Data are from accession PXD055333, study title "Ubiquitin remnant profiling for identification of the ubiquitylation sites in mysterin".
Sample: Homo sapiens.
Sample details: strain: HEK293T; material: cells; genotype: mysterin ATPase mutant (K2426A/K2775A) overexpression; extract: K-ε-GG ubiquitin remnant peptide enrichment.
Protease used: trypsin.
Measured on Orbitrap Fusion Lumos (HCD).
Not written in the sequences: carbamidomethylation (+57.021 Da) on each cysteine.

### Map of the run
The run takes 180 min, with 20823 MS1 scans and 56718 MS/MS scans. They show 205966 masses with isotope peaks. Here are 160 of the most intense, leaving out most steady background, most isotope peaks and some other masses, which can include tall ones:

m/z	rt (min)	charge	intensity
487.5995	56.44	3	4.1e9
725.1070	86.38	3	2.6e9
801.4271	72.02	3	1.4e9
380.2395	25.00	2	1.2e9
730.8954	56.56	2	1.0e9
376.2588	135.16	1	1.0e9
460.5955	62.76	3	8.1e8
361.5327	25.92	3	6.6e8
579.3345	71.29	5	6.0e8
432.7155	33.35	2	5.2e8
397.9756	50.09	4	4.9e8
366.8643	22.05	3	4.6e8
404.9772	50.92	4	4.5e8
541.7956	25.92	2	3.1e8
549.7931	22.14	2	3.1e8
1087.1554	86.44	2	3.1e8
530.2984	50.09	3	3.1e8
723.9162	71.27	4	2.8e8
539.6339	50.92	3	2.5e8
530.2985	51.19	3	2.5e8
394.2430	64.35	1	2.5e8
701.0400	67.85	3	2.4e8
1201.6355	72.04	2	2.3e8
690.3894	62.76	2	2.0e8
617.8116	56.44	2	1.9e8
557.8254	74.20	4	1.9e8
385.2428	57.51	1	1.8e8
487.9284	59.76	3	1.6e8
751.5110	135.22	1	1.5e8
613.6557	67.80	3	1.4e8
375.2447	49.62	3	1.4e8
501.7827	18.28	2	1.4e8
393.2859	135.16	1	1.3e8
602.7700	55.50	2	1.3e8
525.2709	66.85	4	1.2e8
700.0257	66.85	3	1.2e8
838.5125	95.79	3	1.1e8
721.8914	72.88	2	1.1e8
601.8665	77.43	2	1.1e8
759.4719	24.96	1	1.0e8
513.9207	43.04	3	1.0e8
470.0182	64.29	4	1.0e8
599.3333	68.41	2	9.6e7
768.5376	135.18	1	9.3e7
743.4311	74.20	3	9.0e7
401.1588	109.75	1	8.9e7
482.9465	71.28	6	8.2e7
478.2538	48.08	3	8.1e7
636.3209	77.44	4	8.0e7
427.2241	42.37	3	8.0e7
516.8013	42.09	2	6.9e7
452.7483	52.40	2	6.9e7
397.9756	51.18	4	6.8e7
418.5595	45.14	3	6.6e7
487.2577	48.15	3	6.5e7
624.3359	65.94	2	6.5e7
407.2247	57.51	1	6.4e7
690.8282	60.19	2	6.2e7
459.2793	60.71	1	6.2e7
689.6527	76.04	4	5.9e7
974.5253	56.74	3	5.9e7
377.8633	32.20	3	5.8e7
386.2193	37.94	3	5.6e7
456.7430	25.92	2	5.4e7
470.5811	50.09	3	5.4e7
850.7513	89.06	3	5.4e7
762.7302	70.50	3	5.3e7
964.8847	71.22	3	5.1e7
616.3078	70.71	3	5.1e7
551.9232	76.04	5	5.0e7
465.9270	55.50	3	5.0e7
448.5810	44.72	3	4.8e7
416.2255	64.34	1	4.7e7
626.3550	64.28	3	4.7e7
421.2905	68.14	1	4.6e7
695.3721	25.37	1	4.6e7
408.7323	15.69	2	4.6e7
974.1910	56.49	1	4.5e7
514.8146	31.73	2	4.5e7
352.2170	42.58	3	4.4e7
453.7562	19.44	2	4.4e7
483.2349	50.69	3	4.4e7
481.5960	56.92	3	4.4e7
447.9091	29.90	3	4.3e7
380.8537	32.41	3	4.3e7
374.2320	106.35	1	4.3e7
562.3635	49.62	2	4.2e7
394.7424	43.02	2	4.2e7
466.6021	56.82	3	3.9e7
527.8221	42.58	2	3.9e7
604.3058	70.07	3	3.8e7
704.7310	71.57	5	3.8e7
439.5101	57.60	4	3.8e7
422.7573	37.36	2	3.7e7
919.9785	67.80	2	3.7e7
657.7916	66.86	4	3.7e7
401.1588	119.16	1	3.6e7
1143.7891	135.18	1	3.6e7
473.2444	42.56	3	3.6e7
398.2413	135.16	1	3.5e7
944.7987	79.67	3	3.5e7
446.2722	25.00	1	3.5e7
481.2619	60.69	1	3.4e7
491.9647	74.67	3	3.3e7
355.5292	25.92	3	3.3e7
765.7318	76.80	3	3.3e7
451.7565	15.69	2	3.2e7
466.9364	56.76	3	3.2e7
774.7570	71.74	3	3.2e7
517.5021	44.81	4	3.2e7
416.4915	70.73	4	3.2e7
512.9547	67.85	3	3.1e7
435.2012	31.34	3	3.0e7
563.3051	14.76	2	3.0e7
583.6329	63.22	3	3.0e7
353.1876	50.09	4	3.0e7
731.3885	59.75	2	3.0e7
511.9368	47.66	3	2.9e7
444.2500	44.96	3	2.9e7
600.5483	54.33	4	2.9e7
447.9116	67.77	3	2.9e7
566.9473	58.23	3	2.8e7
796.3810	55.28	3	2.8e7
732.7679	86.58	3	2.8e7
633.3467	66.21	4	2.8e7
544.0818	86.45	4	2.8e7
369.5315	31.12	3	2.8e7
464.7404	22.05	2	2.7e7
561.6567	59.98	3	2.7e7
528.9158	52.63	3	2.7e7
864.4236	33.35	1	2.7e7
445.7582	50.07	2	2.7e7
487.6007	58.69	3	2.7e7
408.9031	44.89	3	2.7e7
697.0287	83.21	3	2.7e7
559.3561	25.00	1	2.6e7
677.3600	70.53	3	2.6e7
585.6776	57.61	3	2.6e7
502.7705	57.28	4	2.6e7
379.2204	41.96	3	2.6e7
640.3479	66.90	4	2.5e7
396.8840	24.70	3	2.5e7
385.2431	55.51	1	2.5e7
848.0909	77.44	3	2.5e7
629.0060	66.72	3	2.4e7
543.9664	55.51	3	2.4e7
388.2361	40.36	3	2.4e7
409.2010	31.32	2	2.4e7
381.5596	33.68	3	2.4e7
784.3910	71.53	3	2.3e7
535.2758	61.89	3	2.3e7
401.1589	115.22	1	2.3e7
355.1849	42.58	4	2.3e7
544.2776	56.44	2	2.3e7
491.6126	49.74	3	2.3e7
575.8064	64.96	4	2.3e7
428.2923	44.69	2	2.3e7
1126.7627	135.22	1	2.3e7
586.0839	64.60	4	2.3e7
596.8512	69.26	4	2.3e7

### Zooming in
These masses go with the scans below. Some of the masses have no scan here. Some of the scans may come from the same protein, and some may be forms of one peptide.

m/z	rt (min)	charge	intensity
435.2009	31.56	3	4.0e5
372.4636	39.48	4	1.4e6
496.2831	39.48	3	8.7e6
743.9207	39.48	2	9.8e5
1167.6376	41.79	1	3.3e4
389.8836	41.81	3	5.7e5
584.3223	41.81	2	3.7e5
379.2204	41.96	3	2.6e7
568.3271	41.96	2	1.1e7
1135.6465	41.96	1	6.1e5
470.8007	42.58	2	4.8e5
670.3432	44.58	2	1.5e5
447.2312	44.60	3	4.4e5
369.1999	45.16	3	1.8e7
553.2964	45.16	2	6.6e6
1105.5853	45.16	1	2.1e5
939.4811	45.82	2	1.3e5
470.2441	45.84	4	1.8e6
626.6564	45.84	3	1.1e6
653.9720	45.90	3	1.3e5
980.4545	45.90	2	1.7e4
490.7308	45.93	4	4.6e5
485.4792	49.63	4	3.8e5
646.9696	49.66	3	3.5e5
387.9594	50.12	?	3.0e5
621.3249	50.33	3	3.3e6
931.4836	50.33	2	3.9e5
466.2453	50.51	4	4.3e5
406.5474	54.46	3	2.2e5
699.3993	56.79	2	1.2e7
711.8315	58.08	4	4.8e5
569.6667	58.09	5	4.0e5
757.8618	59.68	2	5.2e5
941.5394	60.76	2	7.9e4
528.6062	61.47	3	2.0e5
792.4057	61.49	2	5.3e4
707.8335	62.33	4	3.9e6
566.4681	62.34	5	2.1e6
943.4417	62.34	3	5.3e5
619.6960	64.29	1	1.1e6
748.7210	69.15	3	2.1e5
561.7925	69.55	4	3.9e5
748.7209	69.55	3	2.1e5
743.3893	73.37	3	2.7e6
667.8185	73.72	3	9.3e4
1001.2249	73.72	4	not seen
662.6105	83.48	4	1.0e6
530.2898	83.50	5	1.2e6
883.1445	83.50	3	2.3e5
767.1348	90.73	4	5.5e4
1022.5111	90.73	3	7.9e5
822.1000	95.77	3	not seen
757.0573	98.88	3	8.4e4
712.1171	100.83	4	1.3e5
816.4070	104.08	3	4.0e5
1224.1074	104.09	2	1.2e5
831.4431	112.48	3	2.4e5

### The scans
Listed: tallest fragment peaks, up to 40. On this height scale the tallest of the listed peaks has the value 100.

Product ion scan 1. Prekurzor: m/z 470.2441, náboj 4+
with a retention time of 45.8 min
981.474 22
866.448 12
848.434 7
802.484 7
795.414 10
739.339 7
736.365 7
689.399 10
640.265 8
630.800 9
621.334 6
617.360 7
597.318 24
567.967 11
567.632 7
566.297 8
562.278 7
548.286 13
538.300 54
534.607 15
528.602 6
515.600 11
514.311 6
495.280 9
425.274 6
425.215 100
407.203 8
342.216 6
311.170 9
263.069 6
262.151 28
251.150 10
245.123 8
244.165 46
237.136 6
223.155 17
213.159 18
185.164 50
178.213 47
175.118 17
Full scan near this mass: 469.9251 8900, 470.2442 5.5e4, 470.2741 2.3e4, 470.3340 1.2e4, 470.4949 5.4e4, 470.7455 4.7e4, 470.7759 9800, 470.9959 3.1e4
Annotation:
ion	m/z
y1 +R	175.118
y2 +S	262.151
y3 +Y	425.215
y4 +I	538.300
b2 +LV	213.159
b11^2+	597.318
y2-17	245.123
y3-18	407.203
y5-64	621.334
y6-64	736.365
b9-18^2+	495.280
a2	185.164
internal VH	237.136
internal DM(+15.99)	263.069
internal VK(+114.04)	342.216
Peptide call: LVK(+114.04)VHGGTTADM(+15.99)IYSR
Confidence in the match: fairly confident, 90%
Other contenders: n/a
From: E3 ubiquitin-protein ligase RNF213 (RNF213, Q63HN8)

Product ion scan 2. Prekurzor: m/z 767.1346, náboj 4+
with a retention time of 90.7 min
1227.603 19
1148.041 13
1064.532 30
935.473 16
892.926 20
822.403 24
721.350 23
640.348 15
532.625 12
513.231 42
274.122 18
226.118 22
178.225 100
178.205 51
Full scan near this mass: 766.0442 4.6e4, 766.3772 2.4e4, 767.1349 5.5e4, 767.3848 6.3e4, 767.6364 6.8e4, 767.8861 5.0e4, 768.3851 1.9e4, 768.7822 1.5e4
Annotation:
ion	m/z
y6	721.350
y7 +T	822.403
y8 +L	935.473
y9 +E	1064.532
y10 +Y	1227.603
y19^2+	1148.041
b2 +LC	274.122
b6-18	640.348
internal PQATD	513.231
Peptide call: LCLTLGIPQATDPDK(+114.04)TYELTTDNMLK
Confidence in the match: fairly confident, 90%
Other contenders: n/a
From: E3 ubiquitin-protein ligase RNF213 (RNF213, Q63HN8)

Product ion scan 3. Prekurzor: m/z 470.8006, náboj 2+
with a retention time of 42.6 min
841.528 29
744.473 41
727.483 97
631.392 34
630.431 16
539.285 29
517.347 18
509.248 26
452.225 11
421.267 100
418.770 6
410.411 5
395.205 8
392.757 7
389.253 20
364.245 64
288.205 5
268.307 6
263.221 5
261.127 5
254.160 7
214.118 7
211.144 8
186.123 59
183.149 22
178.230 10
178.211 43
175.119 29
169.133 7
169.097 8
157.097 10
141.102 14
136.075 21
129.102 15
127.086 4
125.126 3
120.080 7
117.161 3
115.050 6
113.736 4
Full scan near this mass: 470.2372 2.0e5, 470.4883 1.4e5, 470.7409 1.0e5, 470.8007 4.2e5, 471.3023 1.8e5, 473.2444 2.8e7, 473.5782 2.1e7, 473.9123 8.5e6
Annotation:
ion	m/z
y1 +R	175.119
y2 +I	288.205
y3 +T	389.253
y4 +K	517.347
y5 +L	630.431
y6 +P	727.483
y6^2+	364.245
b2 +NV	214.118
a2	186.123
Peptide call: NVPLKTIR
Confidence in the match: fairly confident, 95%
Other contenders: n/a
From: E3 ubiquitin-protein ligase RNF213 (RNF213, Q63HN8)

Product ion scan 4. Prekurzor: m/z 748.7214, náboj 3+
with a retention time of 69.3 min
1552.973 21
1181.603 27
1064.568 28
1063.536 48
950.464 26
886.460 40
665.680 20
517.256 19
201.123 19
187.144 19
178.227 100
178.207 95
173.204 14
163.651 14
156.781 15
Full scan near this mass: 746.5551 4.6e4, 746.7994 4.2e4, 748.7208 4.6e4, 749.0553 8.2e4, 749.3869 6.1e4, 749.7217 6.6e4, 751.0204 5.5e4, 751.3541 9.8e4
Annotation:
ion	m/z
y8	950.464
y9 +I	1063.536
b2 +VT	201.123
b4 +CR	517.256
b9	1181.603
y8-64	886.460
Peptide call: VTCRPPK(+114.04)EVIDM(+15.99)ELSALR
Confidence in the match: tentative, 60%
Other contenders: n/a
From: E3 ubiquitin-protein ligase RNF213 (RNF213, Q63HN8), if the peptide is right

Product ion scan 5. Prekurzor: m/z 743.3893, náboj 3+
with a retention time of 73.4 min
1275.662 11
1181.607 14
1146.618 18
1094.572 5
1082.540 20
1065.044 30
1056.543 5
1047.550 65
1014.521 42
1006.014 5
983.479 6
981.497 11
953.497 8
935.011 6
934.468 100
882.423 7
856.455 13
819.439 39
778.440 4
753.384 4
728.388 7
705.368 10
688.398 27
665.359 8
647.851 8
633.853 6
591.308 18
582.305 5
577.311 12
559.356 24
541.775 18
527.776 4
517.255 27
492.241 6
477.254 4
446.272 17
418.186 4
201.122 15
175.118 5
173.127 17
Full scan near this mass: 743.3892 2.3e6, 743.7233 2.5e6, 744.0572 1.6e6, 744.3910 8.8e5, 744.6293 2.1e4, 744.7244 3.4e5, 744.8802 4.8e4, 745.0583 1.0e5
Annotation:
ion	m/z
y1 +R	175.118
y4 +SAL	446.272
y5 +L	559.356
y6 +E	688.398
y7 +M	819.439
y8 +D	934.468
y9 +I	1047.550
y10 +V	1146.618
y11 +E	1275.662
y14^2+ +PPK(+114.04)	856.455
y16^2+ +CR	1014.521
y17^2+ +T	1065.044
b2 +VT	201.122
b4 +CR	517.255
b7 +PPK(+114.04)	953.497
b7^2+	477.254
b8 +E	1082.540
b8^2+	541.775
b9 +V	1181.607
b9^2+	591.308
b10^2+ +I	647.851
b11^2+ +D	705.368
y16-17^2+	1006.014
b9-18^2+	582.305
a2	173.127
internal TCR	418.186
internal PPK(+114.04)EV	665.359
internal PPK(+114.04)EVI	778.440
Peptide call: VTCRPPK(+114.04)EVIDMELSALR
Confidence in the match: confident, 99%
Other contenders: n/a
From: E3 ubiquitin-protein ligase RNF213 (RNF213, Q63HN8)

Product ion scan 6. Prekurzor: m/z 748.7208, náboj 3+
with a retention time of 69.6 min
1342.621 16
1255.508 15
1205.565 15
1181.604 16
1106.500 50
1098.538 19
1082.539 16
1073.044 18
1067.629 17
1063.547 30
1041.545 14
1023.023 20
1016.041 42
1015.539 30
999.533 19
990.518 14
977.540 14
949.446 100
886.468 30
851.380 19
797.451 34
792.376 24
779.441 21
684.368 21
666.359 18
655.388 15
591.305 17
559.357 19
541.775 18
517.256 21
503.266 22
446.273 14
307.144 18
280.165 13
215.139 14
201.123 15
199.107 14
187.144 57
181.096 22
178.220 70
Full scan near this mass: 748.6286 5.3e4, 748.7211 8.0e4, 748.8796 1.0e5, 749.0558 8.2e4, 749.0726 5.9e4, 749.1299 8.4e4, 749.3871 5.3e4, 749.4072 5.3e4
Against scan 5, the neutral mass is about 15.99 Da heavier. Shared peaks include scan 5's b2, b4, b8, b8^2+, b9, b9^2+, y4 and y5. Shifted by that mass, divided by the ion's charge: scan 5's y9 to 1063.547, y17^2+ to 1073.044.
Annotation:
ion	m/z
y4	446.273
y5 +L	559.357
y9	1063.547
y17^2+	1073.044
b2 +VT	201.123
b4 +CR	517.256
b8	1082.539
b8^2+	541.775
b9 +V	1181.604
b9^2+	591.305
y8-64	886.468
Peptide call: VTCRPPK(+114.04)EVIDM(+15.99)ELSALR
Confidence in the match: fairly confident, 90%
Other contenders: n/a
From: E3 ubiquitin-protein ligase RNF213 (RNF213, Q63HN8)

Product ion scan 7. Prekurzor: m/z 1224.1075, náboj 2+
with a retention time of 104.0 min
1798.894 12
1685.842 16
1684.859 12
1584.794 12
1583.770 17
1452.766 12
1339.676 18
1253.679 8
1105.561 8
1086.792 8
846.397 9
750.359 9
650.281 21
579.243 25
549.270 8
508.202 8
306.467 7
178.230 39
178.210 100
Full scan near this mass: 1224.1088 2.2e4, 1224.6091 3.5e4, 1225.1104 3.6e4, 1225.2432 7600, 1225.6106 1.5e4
Annotation:
ion	m/z
y6	750.359
y10	1339.676
y11 +L	1452.766
y13 +TM	1684.859
b5	508.202
b6 +A	579.243
b7 +A	650.281
b9-18	846.397
Peptide call: (-17.03)-QPPSDAALTMLSFIK(+114.04)SNCTLR
Confidence in the match: fairly confident, 90%
Other contenders: n/a
From: E3 ubiquitin-protein ligase RNF213 (RNF213, Q63HN8)

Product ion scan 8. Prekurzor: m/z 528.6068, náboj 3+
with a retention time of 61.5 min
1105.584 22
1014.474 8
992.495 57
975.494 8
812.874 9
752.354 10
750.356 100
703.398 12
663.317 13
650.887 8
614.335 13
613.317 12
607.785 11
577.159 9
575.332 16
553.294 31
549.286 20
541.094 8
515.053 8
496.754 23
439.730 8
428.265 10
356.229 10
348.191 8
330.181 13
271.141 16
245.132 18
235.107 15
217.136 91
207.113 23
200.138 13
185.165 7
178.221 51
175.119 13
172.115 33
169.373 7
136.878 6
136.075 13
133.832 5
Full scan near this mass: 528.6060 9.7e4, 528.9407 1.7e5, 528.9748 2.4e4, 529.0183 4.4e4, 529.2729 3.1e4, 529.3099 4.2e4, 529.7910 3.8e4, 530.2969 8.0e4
Annotation:
ion	m/z
y1 +R	175.119
y4 +CTL	549.286
y5 +N	663.317
y6 +S	750.356
y7 +K(+114.04)	992.495
y7^2+	496.754
y8 +I	1105.584
y8^2+	553.294
b2 +ML	245.132
a2	217.136
internal SF-28	207.113
internal SF	235.107
internal K(+114.04)S	330.181
internal LSF	348.191
internal IK(+114.04)	356.229
Peptide call: MLSFIK(+114.04)SNCTLR
Confidence in the match: confident, 99%
Other contenders: n/a
From: E3 ubiquitin-protein ligase RNF213 (RNF213, Q63HN8)

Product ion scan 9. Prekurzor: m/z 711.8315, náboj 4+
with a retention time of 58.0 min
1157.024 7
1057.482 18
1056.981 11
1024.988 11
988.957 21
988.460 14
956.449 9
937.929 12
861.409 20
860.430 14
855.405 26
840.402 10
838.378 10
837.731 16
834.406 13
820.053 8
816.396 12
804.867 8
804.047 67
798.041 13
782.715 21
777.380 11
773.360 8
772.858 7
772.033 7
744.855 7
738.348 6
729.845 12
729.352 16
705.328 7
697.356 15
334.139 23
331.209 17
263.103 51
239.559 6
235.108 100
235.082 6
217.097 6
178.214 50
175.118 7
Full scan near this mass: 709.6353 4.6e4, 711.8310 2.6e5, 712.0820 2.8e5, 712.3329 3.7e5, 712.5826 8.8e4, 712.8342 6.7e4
Annotation:
ion	m/z
y1 +R	175.118
y3 +GV	331.209
y12^2+	729.352
y13^2+ +S	772.858
y16^2+ +SDQ	937.929
y17^2+ +T	988.460
y18^2+ +H	1056.981
y20^2+ +SL	1157.024
y21^3+ +P	804.047
y22^3+ +T	837.731
y23^3+ +A	861.409
b2 +DF	263.103
b3 +A	334.139
b10	1057.482
y8-64	860.430
y12-64^2+	697.356
y17-64^2+	956.449
y18-64^2+	1024.988
a2	235.108
y13^2+ isotope	773.360
y17^2+ isotope	988.957
Peptide call: DFATPSLHTSDQSPGK(+114.04)HM(+15.99)VTMDGVR
Confidence in the match: fairly confident, 85%
Other contenders: DFATPSLHTSDQSPGK(+114.04)HMVTM(+15.99)DGVR (doubtful, 10%)
From: E3 ubiquitin-protein ligase RNF213 (RNF213, Q63HN8)

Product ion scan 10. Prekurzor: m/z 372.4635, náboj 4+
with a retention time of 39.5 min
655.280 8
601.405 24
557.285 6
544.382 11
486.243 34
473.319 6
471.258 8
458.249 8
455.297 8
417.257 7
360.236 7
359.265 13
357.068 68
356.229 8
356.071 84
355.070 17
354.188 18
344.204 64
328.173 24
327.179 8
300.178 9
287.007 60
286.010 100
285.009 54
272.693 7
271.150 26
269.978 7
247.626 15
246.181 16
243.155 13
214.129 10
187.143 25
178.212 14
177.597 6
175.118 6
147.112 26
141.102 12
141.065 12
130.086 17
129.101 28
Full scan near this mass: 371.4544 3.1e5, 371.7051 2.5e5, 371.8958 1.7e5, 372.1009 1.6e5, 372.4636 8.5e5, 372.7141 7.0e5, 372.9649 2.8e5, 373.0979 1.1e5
Annotation:
ion	m/z
y1 +K	147.112
y2 +V	246.181
y3 +L	359.265
y4 +K(+114.04)	601.405
b2 +RG	214.129
b3 +G	271.150
b5 +TN	486.243
b6 +A	557.285
y1-18	129.101
y1-17	130.086
b4-18	354.188
b4-18^2+	177.597
b7-17	655.280
a3	243.155
a5	458.249
internal K(+114.04)LV	455.297
Peptide call: RGGTNADTIK(+114.04)LVK
Confidence in the match: confident, 99%
Other contenders: n/a
From: E3 ubiquitin-protein ligase RNF213 (RNF213, Q63HN8)

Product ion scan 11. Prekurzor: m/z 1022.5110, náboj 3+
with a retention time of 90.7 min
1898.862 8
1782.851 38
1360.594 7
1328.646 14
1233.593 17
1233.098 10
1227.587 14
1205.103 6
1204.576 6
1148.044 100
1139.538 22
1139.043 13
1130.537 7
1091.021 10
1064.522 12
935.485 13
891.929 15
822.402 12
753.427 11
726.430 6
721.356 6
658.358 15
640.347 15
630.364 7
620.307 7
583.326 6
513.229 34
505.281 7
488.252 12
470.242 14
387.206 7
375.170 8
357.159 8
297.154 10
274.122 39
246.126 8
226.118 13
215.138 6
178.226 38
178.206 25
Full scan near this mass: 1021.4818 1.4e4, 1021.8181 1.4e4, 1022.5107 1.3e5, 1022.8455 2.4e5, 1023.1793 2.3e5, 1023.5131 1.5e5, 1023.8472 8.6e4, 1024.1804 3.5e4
The same neutral mass as scan 2, in a different charge state and at about the same time. The peaks in common include scan 2's b2, y6, y7, y8, y9, y10 and y19^2+.
Annotation:
ion	m/z
y4	505.281
y5 +D	620.307
y6 +T	721.356
y7 +T	822.402
y8 +L	935.485
y9 +E	1064.522
y10 +Y	1227.587
y11 +T	1328.646
y14 +PDK(+114.04)	1782.851
y14^2+	891.929
y19^2+	1148.044
y20^2+ +I	1204.576
y21^2+ +G	1233.098
b2 +LC	274.122
b3 +L	387.206
b4 +T	488.252
b6 +LG	658.358
y19-18^2+	1139.043
y19-17^2+	1139.538
b4-18	470.242
b5-18	583.326
b6-18	640.347
b7-18	753.427
a2	246.126
a6	630.364
internal LT	215.138
internal PQ	226.118
internal PQA	297.154
internal CLT-18	357.159
internal CLT	375.170
internal PQATD	513.229
y21^2+ isotope	1233.593
Peptide call: LCLTLGIPQATDPDK(+114.04)TYELTTDNMLK
Confidence in the match: confident, 99%
Other contenders: n/a
From: E3 ubiquitin-protein ligase RNF213 (RNF213, Q63HN8)

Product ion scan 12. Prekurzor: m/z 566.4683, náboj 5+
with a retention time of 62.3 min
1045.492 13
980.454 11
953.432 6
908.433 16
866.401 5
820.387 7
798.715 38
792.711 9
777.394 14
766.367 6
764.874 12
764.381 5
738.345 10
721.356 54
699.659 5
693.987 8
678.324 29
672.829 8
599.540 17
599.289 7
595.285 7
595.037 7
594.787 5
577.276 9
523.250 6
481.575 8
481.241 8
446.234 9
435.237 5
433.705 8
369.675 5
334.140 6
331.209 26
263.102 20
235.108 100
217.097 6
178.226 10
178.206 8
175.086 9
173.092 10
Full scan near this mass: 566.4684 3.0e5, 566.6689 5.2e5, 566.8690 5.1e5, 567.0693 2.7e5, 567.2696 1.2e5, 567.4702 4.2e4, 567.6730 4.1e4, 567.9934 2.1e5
Against scan 9, the neutral mass is about 15.99 Da lighter. Recurring here: that scan's b2, b3 and y3. Shifted by that mass, divided by the ion's charge: that scan's y12^2+ to 721.356, y13^2+ to 764.874, y17^2+ to 980.454, y21^3+ to 798.715.
Annotation:
ion	m/z
y3 +GVR	331.209
y4 +D	446.234
y5 +M	577.276
y6 +T	678.324
y7 +V	777.394
y8 +M	908.433
y9 +H	1045.492
y9^2+	523.250
y11^2+ +GK(+114.04)	672.829
y12^2+ +P	721.356
y12^3+	481.241
y13^2+ +S	764.874
y17^2+	980.454
y18^3+ +H	699.659
y20^3+ +SL	766.367
y21^3+ +P	798.715
b2 +DF	263.102
b3 +A	334.140
b16^3+	595.285
y14-17^2+	820.387
a2	235.108
internal AT	173.092
internal PSLH	435.237
y12^3+ isotope	481.575
Peptide call: DFATPSLHTSDQSPGK(+114.04)HMVTMDGVR
Confidence in the match: confident, 99%
Other contenders: n/a
From: E3 ubiquitin-protein ligase RNF213 (RNF213, Q63HN8)

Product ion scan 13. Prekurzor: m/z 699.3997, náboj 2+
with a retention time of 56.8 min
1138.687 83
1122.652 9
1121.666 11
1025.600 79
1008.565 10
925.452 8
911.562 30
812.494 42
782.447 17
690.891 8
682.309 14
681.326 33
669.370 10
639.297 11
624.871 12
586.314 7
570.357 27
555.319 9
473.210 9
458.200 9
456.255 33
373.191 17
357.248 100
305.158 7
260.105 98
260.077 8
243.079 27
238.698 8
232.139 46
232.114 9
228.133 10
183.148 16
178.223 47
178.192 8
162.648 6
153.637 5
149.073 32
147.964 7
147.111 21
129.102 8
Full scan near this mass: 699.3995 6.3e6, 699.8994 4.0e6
Annotation:
ion	m/z
y1 +K	147.111
y3 +PL	357.248
y5 +NV	570.357
y6 +K(+114.04)	812.494
y7 +V	911.562
y8 +N	1025.600
y9 +L	1138.687
b2 +MQ	260.105
b3 +L	373.191
y1-18	129.102
y9-17	1121.666
b2-17	243.079
b7-17	925.452
internal LN	228.133
internal NVK(+114.04)	456.255
internal VK(+114.04)NV	555.319
Peptide call: MQLNVK(+114.04)NVPLK
Confidence in the match: confident, 99%
Other contenders: n/a
From: E3 ubiquitin-protein ligase RNF213 (RNF213, Q63HN8)

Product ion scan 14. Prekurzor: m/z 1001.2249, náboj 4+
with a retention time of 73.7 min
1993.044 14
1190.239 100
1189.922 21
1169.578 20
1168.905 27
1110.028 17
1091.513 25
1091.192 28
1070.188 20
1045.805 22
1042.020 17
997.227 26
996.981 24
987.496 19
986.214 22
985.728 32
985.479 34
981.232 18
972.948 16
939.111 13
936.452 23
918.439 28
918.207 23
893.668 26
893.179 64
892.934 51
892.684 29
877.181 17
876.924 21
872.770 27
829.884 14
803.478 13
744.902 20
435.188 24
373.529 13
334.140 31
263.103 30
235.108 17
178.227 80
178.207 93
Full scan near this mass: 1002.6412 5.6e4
Annotation:
ion	m/z
y7	803.478
y13^2+	744.902
y16^2+ +TMD	918.439
y19^2+ +HM(+15.99)V	1110.028
y31^3+	1189.922
b2 +DF	263.103
b3 +A	334.140
b4 +T	435.188
a2	235.108
precursor-17^4+	996.981
precursor-17^4+ isotope	997.227
Peptide call: DFATPSLHTSDQSPGK(+114.04)HM(+15.99)VTMDGVREEDLAPFSLR
Confidence in the match: tentative, 45%
Other contenders: DFATPSLHTSDQSPGK(+114.04)HMVTM(+15.99)DGVREEDLAPFSLR (doubtful, 10%)
From: E3 ubiquitin-protein ligase RNF213 (RNF213, Q63HN8), if the peptide is right

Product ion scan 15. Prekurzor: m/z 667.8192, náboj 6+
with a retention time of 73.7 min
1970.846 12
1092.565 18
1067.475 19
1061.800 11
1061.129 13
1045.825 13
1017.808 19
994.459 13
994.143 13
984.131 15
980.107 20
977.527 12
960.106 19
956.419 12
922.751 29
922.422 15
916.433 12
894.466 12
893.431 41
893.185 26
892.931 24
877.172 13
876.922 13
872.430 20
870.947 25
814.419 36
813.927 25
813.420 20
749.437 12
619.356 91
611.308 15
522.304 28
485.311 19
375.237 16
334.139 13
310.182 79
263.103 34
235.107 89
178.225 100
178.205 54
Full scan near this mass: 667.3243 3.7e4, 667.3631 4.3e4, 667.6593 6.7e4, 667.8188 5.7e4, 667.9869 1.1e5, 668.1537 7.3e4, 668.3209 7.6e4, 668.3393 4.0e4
Annotation:
ion	m/z
y3 +SLR	375.237
y4 +F	522.304
y5 +P	619.356
y5^2+	310.182
y22^3+	872.430
b2 +DF	263.103
b3 +A	334.139
a2	235.107
Peptide call: DFATPSLHTSDQSPGK(+114.04)HMVTM(+15.99)DGVREEDLAPFSLR
Confidence in the match: doubtful, 35%
Other contenders: DFATPSLHTSDQSPGK(+114.04)HM(+15.99)VTMDGVREEDLAPFSLR (doubtful, 25%)
From: E3 ubiquitin-protein ligase RNF213 (RNF213, Q63HN8), if the peptide is right

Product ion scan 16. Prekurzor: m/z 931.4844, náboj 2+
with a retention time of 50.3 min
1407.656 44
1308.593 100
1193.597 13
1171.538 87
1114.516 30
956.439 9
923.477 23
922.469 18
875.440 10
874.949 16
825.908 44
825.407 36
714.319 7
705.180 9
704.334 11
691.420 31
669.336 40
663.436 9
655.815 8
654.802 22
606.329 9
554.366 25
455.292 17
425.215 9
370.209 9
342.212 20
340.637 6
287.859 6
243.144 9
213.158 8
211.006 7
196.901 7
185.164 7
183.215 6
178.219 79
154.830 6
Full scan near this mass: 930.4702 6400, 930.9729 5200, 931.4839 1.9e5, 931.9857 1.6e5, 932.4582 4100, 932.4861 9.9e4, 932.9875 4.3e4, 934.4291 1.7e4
Annotation:
ion	m/z
y3 +YSR	425.215
y5 +MI	669.336
y8 +TAD	956.439
y10 +GT	1114.516
y11 +G	1171.538
y12 +H	1308.593
y12^2+	654.802
y13 +V	1407.656
y13^2+	704.334
y14^2+ +K(+114.04)	825.407
y15^2+ +V	874.949
b2 +LV	213.158
b3 +K(+114.04)	455.292
b4 +V	554.366
b5 +H	691.420
a2	185.164
precursor-18^2+	922.469
internal VK(+114.04)	342.212
y14^2+ isotope	825.908
Peptide call: LVK(+114.04)VHGGTTADMIYSR
Confidence in the match: confident, 99%
Other contenders: n/a
From: E3 ubiquitin-protein ligase RNF213 (RNF213, Q63HN8)

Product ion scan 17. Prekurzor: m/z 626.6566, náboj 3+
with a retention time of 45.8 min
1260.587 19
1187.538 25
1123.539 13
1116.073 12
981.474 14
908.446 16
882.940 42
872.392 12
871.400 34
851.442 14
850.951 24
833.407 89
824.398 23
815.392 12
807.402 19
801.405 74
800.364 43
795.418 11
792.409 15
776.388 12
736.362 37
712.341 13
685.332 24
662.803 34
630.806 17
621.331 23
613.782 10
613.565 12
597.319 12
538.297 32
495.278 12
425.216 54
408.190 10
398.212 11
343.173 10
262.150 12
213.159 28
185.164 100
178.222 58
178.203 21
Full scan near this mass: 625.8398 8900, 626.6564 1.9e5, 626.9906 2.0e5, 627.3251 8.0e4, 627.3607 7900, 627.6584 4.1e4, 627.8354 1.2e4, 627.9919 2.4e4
The same neutral mass as scan 1, at another charge and at about the same time. The peaks in common include that scan's b2, b11^2+, y2, y3 and y4.
Annotation:
ion	m/z
y2 +SR	262.150
y3 +Y	425.216
y4 +I	538.297
y5 +M(+15.99)	685.332
y5^2+	343.173
y6 +D	800.364
y7 +A	871.400
y11	1187.538
y12^2+ +H	662.803
y13^2+ +V	712.341
y14^2+ +K(+114.04)	833.407
y15^2+ +V	882.940
b2 +LV	213.159
b11^2+	597.319
y3-17	408.190
y6-64	736.362
y7-64	807.402
y8-64	908.446
y11-64	1123.539
y12-64^2+	630.806
y14-64^2+	801.405
y14-18^2+	824.398
b9-18^2+	495.278
a2	185.164
Peptide call: LVK(+114.04)VHGGTTADM(+15.99)IYSR
Confidence in the match: confident, 99%
Other contenders: n/a
From: E3 ubiquitin-protein ligase RNF213 (RNF213, Q63HN8)

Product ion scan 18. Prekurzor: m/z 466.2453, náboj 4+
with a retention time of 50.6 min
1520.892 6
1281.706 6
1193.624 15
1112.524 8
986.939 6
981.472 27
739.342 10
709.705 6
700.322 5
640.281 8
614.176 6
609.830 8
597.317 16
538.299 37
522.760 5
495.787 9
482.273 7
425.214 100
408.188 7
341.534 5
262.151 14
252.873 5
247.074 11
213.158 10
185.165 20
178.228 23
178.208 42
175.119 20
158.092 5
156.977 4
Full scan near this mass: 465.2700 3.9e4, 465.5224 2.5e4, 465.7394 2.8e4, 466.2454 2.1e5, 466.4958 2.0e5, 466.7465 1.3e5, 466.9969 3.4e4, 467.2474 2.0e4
Relative to scan 1, this peptide measures about 16.00 Da lighter. Shared peaks include scan 1's b2, b11^2+, y1, y2, y3 and y4.
Annotation:
ion	m/z
y1 +R	175.119
y2 +S	262.151
y3 +Y	425.214
y4 +I	538.299
b2 +LV	213.158
b11	1193.624
b11^2+	597.317
y1-17	158.092
y3-17	408.188
a2	185.165
internal DM	247.074
Peptide call: LVK(+114.04)VHGGTTADMIYSR
Confidence in the match: fairly confident, 90%
Other contenders: n/a
From: E3 ubiquitin-protein ligase RNF213 (RNF213, Q63HN8)

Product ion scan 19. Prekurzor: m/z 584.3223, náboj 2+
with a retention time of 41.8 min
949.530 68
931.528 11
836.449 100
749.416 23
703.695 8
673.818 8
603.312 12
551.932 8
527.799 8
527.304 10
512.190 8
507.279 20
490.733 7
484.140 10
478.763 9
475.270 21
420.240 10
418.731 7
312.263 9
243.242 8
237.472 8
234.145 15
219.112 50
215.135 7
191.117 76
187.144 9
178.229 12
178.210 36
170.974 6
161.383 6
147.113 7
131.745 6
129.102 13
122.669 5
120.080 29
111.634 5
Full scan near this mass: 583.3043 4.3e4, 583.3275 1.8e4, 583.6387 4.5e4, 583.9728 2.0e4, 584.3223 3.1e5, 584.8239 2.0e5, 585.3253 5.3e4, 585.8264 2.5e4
Annotation:
ion	m/z
y1 +K	147.113
y2 +S	234.145
y4 +SV	420.240
y5 +S	507.279
y6 +K(+114.04)	749.416
y7 +S	836.449
y7^2+	418.731
y8 +L	949.530
y8^2+	475.270
b2 +AF	219.112
y1-18	129.102
y8-18	931.528
a2	191.117
imm. F	120.080
Peptide call: AFLSK(+114.04)SSVSK
Confidence in the match: confident, 99%
Other contenders: n/a
From: E3 ubiquitin-protein ligase RNF213 (RNF213, Q63HN8)

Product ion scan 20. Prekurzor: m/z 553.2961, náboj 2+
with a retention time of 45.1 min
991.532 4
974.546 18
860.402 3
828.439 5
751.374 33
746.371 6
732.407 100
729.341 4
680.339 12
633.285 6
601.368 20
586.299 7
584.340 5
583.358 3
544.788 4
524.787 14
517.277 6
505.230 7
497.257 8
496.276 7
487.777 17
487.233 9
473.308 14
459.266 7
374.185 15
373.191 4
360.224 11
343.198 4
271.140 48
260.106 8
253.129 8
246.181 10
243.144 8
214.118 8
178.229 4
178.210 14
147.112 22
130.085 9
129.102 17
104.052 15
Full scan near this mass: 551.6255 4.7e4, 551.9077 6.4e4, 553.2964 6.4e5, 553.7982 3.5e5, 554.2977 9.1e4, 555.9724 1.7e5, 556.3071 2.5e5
Annotation:
ion	m/z
y1 +K	147.112
y2 +V	246.181
y3 +N	360.224
y4 +L	473.308
y5 +Q	601.368
y6 +M	732.407
y7 +K(+114.04)	974.546
y7^2+	487.777
b2 +MK(+114.04)	374.185
b3 +M	505.230
b4 +Q	633.285
b5 +L	746.371
b6 +N	860.402
y1-18	129.102
y1-17	130.085
y3-17	343.198
y5-17	584.340
b5-17	729.341
precursor-17^2+	544.788
internal NV	214.118
internal MQ	260.106
internal MQL	373.191
internal MQLN	487.233
imm. M	104.052
Peptide call: MK(+114.04)MQLNVK
Confidence in the match: confident, 99%
Other contenders: n/a
From: E3 ubiquitin-protein ligase RNF213 (RNF213, Q63HN8)

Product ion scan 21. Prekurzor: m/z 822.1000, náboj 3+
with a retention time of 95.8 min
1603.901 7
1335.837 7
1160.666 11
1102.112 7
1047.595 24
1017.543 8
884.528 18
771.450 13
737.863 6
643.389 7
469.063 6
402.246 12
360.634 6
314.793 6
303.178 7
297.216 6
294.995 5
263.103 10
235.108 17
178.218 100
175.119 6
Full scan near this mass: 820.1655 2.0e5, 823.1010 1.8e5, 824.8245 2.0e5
Annotation:
ion	m/z
y1 +R	175.119
y2 +Q	303.178
y3 +V	402.246
y5 +QI	643.389
y6 +Q	771.450
y7 +I	884.528
y8 +Y	1047.595
y9 +L	1160.666
b2 +DF	263.103
a2	235.108
Peptide call: DFGQLSDVAEK(+114.04)LYIQQIVQR
Confidence in the match: fairly confident, 90%
Other contenders: n/a
From: E3 ubiquitin-protein ligase RNF213 (RNF213, Q63HN8)

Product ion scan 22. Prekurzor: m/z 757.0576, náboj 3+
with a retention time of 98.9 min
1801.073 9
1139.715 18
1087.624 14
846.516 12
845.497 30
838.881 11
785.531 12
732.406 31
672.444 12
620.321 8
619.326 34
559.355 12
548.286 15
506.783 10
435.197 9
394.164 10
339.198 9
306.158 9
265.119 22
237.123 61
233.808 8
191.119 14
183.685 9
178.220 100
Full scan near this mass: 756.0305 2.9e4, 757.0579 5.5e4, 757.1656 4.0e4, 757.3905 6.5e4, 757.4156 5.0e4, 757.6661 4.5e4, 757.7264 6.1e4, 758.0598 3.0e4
Annotation:
ion	m/z
y2 +MR	306.158
y3 +E	435.197
y4 +I	548.286
y5 +A	619.326
y6 +L	732.406
y7 +I	845.497
y8 +K(+114.04)	1087.624
b2 +TY	265.119
b3 +E	394.164
a2	237.123
Peptide call: TYELTTDNMLK(+114.04)ILAIEMR
Confidence in the match: confident, 99%
Other contenders: n/a
From: E3 ubiquitin-protein ligase RNF213 (RNF213, Q63HN8)

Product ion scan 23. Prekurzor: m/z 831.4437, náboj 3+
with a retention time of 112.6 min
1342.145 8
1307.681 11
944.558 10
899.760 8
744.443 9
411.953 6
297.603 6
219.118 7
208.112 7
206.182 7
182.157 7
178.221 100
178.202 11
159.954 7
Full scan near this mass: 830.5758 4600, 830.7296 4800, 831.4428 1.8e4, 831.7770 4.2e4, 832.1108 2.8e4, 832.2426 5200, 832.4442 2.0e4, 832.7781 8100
Annotation:
ion	m/z
y5	744.443
y7 +SL	944.558
y10 +SEF	1307.681
a2	219.118
Peptide call: VM(+15.99)EELPLMLLSEFSLVDK(+114.04)LR
Confidence in the match: doubtful, 30%
Other contenders: VMEELPLM(+15.99)LLSEFSLVDK(+114.04)LR (doubtful, 30%)
From: E3 ubiquitin-protein ligase RNF213 (RNF213, Q63HN8), if the peptide is right

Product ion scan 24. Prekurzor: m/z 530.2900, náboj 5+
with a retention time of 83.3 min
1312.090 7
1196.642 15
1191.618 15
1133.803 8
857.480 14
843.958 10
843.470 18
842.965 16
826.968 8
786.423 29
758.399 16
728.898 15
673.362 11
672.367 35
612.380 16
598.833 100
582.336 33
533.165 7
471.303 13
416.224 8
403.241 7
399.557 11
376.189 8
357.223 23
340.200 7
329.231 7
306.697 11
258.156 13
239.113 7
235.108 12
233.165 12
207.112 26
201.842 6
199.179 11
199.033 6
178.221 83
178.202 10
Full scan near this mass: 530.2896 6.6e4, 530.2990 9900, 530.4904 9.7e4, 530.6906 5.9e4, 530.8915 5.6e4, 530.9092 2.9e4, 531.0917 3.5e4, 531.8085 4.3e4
Annotation:
ion	m/z
y6	758.399
y9^2+ +PK(+114.04)V	598.833
y9^3+	399.557
y10^2+ +F	672.367
y12^2+ +DI	786.423
y13^2+ +L	842.965
b2 +TR	258.156
b3 +V	357.223
b5 +PQ	582.336
b10	1191.618
b3-17	340.200
a3	329.231
internal FS-28	207.112
internal FS	235.108
internal FLD	376.189
y13^2+ isotope	843.470
Peptide call: TRVPQFSFLDIFPK(+114.04)VTCRPPK
Confidence in the match: confident, 99%
Other contenders: n/a
From: E3 ubiquitin-protein ligase RNF213 (RNF213, Q63HN8)

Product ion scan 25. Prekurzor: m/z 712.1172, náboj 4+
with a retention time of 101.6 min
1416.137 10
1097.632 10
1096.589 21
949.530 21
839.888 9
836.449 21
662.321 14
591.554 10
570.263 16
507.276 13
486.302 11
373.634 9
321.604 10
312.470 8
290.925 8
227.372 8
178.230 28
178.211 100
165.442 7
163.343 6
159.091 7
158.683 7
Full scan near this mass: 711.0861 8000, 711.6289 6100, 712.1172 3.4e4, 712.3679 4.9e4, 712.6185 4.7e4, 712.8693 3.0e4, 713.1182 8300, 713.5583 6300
Relative to scan 19, this peptide measures about 1677.81 Da heavier. The peaks in common include that scan's y5, y7 and y8.
Annotation:
ion	m/z
y5	507.276
y7 +SK(+114.04)	836.449
y8 +L	949.530
y9 +F	1096.589
b9^2+	570.263
b11^2+ +LA	662.321
imm. W	159.091
Peptide call: WFHEHSAMLLAQLNAFLSK(+114.04)SSVSK
Confidence in the match: fairly confident, 90%
Other contenders: n/a
From: E3 ubiquitin-protein ligase RNF213 (RNF213, Q63HN8)

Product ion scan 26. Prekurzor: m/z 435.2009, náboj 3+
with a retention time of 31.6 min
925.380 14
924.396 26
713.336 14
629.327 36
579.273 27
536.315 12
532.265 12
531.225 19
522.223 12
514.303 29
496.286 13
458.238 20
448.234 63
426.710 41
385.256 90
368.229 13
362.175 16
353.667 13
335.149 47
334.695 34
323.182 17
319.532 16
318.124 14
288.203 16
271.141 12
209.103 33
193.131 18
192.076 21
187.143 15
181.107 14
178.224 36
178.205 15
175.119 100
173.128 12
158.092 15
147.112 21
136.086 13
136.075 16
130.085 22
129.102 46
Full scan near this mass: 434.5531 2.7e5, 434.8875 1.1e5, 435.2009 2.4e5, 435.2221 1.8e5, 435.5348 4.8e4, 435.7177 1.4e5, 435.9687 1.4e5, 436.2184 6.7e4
Annotation:
ion	m/z
y1 +R	175.119
y2 +C	335.149
y3 +I	448.234
y4 +M	579.273
y7 +SEE	924.396
y8^2+ +H	531.225
y1-17	158.092
y2-17	318.124
y8-18^2+	522.223
Peptide call: K(+114.04)HSEEMICR
Confidence in the match: confident, 99%
Other contenders: n/a
From: E3 ubiquitin-protein ligase RNF213 (RNF213, Q63HN8)

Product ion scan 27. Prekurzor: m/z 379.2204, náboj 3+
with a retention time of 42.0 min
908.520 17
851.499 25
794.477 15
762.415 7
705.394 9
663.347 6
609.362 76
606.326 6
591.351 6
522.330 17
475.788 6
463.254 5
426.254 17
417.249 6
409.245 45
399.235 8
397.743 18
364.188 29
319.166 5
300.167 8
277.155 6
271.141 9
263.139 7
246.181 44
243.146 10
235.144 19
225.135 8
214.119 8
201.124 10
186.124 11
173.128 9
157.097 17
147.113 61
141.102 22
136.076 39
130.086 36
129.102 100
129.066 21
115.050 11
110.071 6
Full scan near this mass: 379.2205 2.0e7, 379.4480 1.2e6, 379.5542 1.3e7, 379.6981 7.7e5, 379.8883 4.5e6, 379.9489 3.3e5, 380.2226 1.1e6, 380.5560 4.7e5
Annotation:
ion	m/z
y1 +K	147.113
y2 +V	246.181
y3 +Y	409.245
y4 +L	522.330
y5 +S	609.362
y6 +K(+114.04)	851.499
y6^2+	426.254
y7 +G	908.520
b2 +AG	129.066
y1-18	129.102
y1-17	130.086
y5-18	591.351
y6-18^2+	417.249
internal GV	157.097
internal SL-28	173.128
internal SL	201.124
internal GVG	214.119
internal YV-28	235.144
internal YV	263.139
internal LY	277.155
internal GK(+114.04)	300.167
internal SLY	364.188
internal VGK(+114.04)	399.235
internal SLYV	463.254
internal K(+114.04)SLY	606.326
imm. Y	136.076
Peptide call: AGVGK(+114.04)SLYVK
Confidence in the match: confident, 99%
Other contenders: n/a
From: E3 ubiquitin-protein ligase RNF213 (RNF213, Q63HN8)

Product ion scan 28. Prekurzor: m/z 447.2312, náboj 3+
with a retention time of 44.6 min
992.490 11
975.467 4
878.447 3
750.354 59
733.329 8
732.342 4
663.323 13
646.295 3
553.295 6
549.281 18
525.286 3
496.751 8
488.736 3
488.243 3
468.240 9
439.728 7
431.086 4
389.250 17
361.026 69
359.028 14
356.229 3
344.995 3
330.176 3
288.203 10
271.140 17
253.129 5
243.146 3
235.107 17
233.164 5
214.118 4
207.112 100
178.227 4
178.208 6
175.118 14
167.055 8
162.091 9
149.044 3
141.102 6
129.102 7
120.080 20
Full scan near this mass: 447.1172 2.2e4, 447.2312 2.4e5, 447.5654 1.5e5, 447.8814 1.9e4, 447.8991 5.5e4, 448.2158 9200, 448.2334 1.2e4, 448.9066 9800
Compared with scan 8, the neutral mass is about 244.13 Da lighter. Recurring here: that scan's y1, y4, y5, y6, y7, y7^2+ and y8^2+.
Annotation:
ion	m/z
y1 +R	175.118
y2 +L	288.203
y3 +T	389.250
y4 +C	549.281
y5 +N	663.323
y6 +S	750.354
y7 +K(+114.04)	992.490
y7^2+	496.751
y8^2+ +I	553.295
b2 +SF	235.107
y5-17	646.295
y6-18	732.342
y6-17	733.329
y7-17	975.467
a2	207.112
internal K(+114.04)S	330.176
internal IK(+114.04)	356.229
imm. F	120.080
Peptide call: SFIK(+114.04)SNCTLR
Confidence in the match: confident, 99%
Other contenders: n/a
From: E3 ubiquitin-protein ligase RNF213 (RNF213, Q63HN8)

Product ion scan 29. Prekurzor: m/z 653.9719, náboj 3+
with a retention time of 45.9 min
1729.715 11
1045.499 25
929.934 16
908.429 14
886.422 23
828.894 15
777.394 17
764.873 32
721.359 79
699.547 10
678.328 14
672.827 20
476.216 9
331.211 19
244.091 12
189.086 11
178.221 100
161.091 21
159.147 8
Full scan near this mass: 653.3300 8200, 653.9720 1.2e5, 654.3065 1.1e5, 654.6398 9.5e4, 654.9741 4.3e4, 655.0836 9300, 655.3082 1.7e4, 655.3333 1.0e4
Against scan 12, this peptide measures about 868.41 Da lighter. Shared peaks include scan 12's y3, y6, y7, y8, y9, y11^2+, y12^2+ and y13^2+.
Annotation:
ion	m/z
y3 +GVR	331.211
y6 +TMD	678.328
y7 +V	777.394
y8 +M	908.429
y9 +H	1045.499
y11^2+ +GK(+114.04)	672.827
y12^2+ +P	721.359
y13^2+ +S	764.873
y14^2+ +Q	828.894
y15^2+ +D	886.422
y16^2+ +S	929.934
b2 +TS	189.086
a2	161.091
Peptide call: TSDQSPGK(+114.04)HMVTMDGVR
Confidence in the match: confident, 99%
Other contenders: n/a
From: E3 ubiquitin-protein ligase RNF213 (RNF213, Q63HN8)

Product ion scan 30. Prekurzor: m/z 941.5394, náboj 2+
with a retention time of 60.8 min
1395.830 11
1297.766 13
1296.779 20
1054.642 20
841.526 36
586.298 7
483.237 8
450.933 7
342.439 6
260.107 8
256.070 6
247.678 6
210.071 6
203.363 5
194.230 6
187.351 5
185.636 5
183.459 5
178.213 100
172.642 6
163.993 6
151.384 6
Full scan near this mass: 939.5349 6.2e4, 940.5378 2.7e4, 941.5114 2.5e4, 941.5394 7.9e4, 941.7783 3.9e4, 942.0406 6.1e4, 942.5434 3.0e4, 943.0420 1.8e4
Annotation:
ion	m/z
y6	841.526
y8 +NV	1054.642
y9 +K(+114.04)	1296.779
y10 +V	1395.830
b2 +MQ	260.107
b5 +LNV	586.298
Peptide call: MQLNVK(+114.04)NVPLK(+114.04)TIR
Confidence in the match: tentative, 40%
Other contenders: n/a
From: E3 ubiquitin-protein ligase RNF213 (RNF213, Q63HN8), if the peptide is right

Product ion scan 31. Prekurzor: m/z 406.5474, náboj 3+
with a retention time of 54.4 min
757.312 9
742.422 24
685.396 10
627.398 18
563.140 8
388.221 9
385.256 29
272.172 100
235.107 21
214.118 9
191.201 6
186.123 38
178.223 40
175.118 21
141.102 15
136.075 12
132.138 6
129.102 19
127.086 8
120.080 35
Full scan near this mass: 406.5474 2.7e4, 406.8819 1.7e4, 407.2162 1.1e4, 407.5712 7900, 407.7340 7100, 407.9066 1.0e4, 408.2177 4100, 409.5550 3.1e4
Annotation:
ion	m/z
y1 +R	175.118
y2 +P	272.172
y3 +L	385.256
y4 +K(+114.04)	627.398
y5 +D	742.422
b2 +NV	214.118
a2	186.123
imm. F	120.080
Peptide call: NVDFDK(+114.04)LPR
Confidence in the match: confident, 99%
Other contenders: n/a
From: E3 ubiquitin-protein ligase RNF213 (RNF213, Q63HN8)

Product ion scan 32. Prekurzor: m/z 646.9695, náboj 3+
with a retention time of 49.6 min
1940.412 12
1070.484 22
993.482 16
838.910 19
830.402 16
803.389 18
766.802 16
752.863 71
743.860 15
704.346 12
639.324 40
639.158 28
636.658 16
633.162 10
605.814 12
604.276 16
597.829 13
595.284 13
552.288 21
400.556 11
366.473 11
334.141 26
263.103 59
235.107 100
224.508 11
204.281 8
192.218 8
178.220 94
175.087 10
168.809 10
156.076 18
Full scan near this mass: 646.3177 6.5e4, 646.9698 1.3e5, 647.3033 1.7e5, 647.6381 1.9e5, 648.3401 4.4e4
Against scan 12, the neutral mass is about 889.42 Da lighter. Recurring here: that scan's b2 and b3. Shifted by that mass: scan 12's y9 to 156.076 (y1 here).
Annotation:
ion	m/z
y1 +H	156.076
y4 +PGK(+114.04)	552.288
y5 +S	639.324
y9	1070.484
y10^2+ +H	604.276
y12^2+ +SL	704.346
y13^2+ +P	752.863
y14^2+ +T	803.389
y15^2+ +A	838.910
b2 +DF	263.103
b3 +A	334.141
y13-18^2+	743.860
y15-17^2+	830.402
a2	235.107
Peptide call: DFATPSLHTSDQSPGK(+114.04)H
Confidence in the match: confident, 99%
Other contenders: n/a
From: E3 ubiquitin-protein ligase RNF213 (RNF213, Q63HN8)

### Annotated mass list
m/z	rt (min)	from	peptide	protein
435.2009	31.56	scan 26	K(+114.04)HSEEMICR	RNF213
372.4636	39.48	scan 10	RGGTNADTIK(+114.04)LVK	RNF213
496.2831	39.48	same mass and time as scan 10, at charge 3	RGGTNADTIK(+114.04)LVK	RNF213
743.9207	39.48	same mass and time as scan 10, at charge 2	RGGTNADTIK(+114.04)LVK	RNF213
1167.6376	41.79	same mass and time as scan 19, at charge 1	AFLSK(+114.04)SSVSK	RNF213
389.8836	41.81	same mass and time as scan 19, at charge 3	AFLSK(+114.04)SSVSK	RNF213
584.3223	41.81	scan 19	AFLSK(+114.04)SSVSK	RNF213
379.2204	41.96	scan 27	AGVGK(+114.04)SLYVK	RNF213
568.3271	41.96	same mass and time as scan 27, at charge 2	AGVGK(+114.04)SLYVK	RNF213
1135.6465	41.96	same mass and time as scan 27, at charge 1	AGVGK(+114.04)SLYVK	RNF213
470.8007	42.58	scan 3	NVPLKTIR	RNF213
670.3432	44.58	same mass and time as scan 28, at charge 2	SFIK(+114.04)SNCTLR	RNF213
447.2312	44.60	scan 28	SFIK(+114.04)SNCTLR	RNF213
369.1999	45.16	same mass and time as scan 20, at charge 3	MK(+114.04)MQLNVK	RNF213
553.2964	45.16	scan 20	MK(+114.04)MQLNVK	RNF213
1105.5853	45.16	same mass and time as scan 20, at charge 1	MK(+114.04)MQLNVK	RNF213
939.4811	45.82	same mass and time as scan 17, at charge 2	LVK(+114.04)VHGGTTADM(+15.99)IYSR	RNF213
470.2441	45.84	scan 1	LVK(+114.04)VHGGTTADM(+15.99)IYSR	RNF213
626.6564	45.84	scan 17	LVK(+114.04)VHGGTTADM(+15.99)IYSR	RNF213
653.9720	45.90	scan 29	TSDQSPGK(+114.04)HMVTMDGVR	RNF213
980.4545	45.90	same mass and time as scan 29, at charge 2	TSDQSPGK(+114.04)HMVTMDGVR	RNF213
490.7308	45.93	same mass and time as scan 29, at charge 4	TSDQSPGK(+114.04)HMVTMDGVR	RNF213
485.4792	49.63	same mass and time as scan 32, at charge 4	DFATPSLHTSDQSPGK(+114.04)H	RNF213
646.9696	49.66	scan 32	DFATPSLHTSDQSPGK(+114.04)H	RNF213
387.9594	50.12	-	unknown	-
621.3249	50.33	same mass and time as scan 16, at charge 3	LVK(+114.04)VHGGTTADMIYSR	RNF213
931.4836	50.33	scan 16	LVK(+114.04)VHGGTTADMIYSR	RNF213
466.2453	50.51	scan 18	LVK(+114.04)VHGGTTADMIYSR	RNF213
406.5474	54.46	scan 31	NVDFDK(+114.04)LPR	RNF213
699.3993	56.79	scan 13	MQLNVK(+114.04)NVPLK	RNF213
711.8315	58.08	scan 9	DFATPSLHTSDQSPGK(+114.04)HM(+15.99)VTMDGVR (site uncertain)	RNF213
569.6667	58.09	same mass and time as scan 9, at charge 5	DFATPSLHTSDQSPGK(+114.04)HM(+15.99)VTMDGVR (site uncertain)	RNF213
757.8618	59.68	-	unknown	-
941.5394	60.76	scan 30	MQLNVK(+114.04)NVPLK(+114.04)TIR (only a guess)	RNF213, if the peptide is right
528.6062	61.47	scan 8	MLSFIK(+114.04)SNCTLR	RNF213
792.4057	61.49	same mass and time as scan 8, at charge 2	MLSFIK(+114.04)SNCTLR	RNF213
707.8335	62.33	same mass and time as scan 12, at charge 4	DFATPSLHTSDQSPGK(+114.04)HMVTMDGVR	RNF213
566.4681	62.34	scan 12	DFATPSLHTSDQSPGK(+114.04)HMVTMDGVR	RNF213
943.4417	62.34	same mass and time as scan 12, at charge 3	DFATPSLHTSDQSPGK(+114.04)HMVTMDGVR	RNF213
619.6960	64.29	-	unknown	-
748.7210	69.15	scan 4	VTCRPPK(+114.04)EVIDM(+15.99)ELSALR (uncertain)	RNF213, if the peptide is right
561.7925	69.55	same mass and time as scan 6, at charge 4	VTCRPPK(+114.04)EVIDM(+15.99)ELSALR	RNF213
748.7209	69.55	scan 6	VTCRPPK(+114.04)EVIDM(+15.99)ELSALR	RNF213
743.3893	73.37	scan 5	VTCRPPK(+114.04)EVIDMELSALR	RNF213
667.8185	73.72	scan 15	DFATPSLHTSDQSPGK(+114.04)HMVTM(+15.99)DGVREEDLAPFSLR (only a guess)	RNF213, if the peptide is right
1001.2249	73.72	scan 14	DFATPSLHTSDQSPGK(+114.04)HM(+15.99)VTMDGVREEDLAPFSLR (only a guess)	RNF213, if the peptide is right
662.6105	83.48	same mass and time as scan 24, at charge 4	TRVPQFSFLDIFPK(+114.04)VTCRPPK	RNF213
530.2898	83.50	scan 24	TRVPQFSFLDIFPK(+114.04)VTCRPPK	RNF213
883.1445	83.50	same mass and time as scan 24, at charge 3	TRVPQFSFLDIFPK(+114.04)VTCRPPK	RNF213
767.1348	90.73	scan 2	LCLTLGIPQATDPDK(+114.04)TYELTTDNMLK	RNF213
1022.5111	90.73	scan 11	LCLTLGIPQATDPDK(+114.04)TYELTTDNMLK	RNF213
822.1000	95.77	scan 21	DFGQLSDVAEK(+114.04)LYIQQIVQR	RNF213
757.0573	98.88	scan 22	TYELTTDNMLK(+114.04)ILAIEMR	RNF213
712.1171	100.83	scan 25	WFHEHSAMLLAQLNAFLSK(+114.04)SSVSK	RNF213
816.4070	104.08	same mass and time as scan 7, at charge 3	(-17.03)-QPPSDAALTMLSFIK(+114.04)SNCTLR	RNF213
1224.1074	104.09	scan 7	(-17.03)-QPPSDAALTMLSFIK(+114.04)SNCTLR	RNF213
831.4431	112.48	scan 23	VM(+15.99)EELPLMLLSEFSLVDK(+114.04)LR (only a guess)	RNF213, if the peptide is right

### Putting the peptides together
- Scans 1, 2, 3, 5, 6, 7, 8, 9, 10, 11, 12, 13, 16, 17, 18, 19, 20, 21, 22, 24, 25, 26, 27, 28, 29, 31 and 32: 21 peptides of E3 ubiquitin-protein ligase RNF213 (RNF213, Q63HN8). These scans cover residues 1719-1739, 1994-2003, 2009-2024, 2116-2147, 2261-2285, 2362-2370, 2377-2409, 2438-2463, 2529-2537, 2581-2600 and 2650-2673 of its 5207 residues. Scans 4, 14, 15, 23 and 30 may belong here too.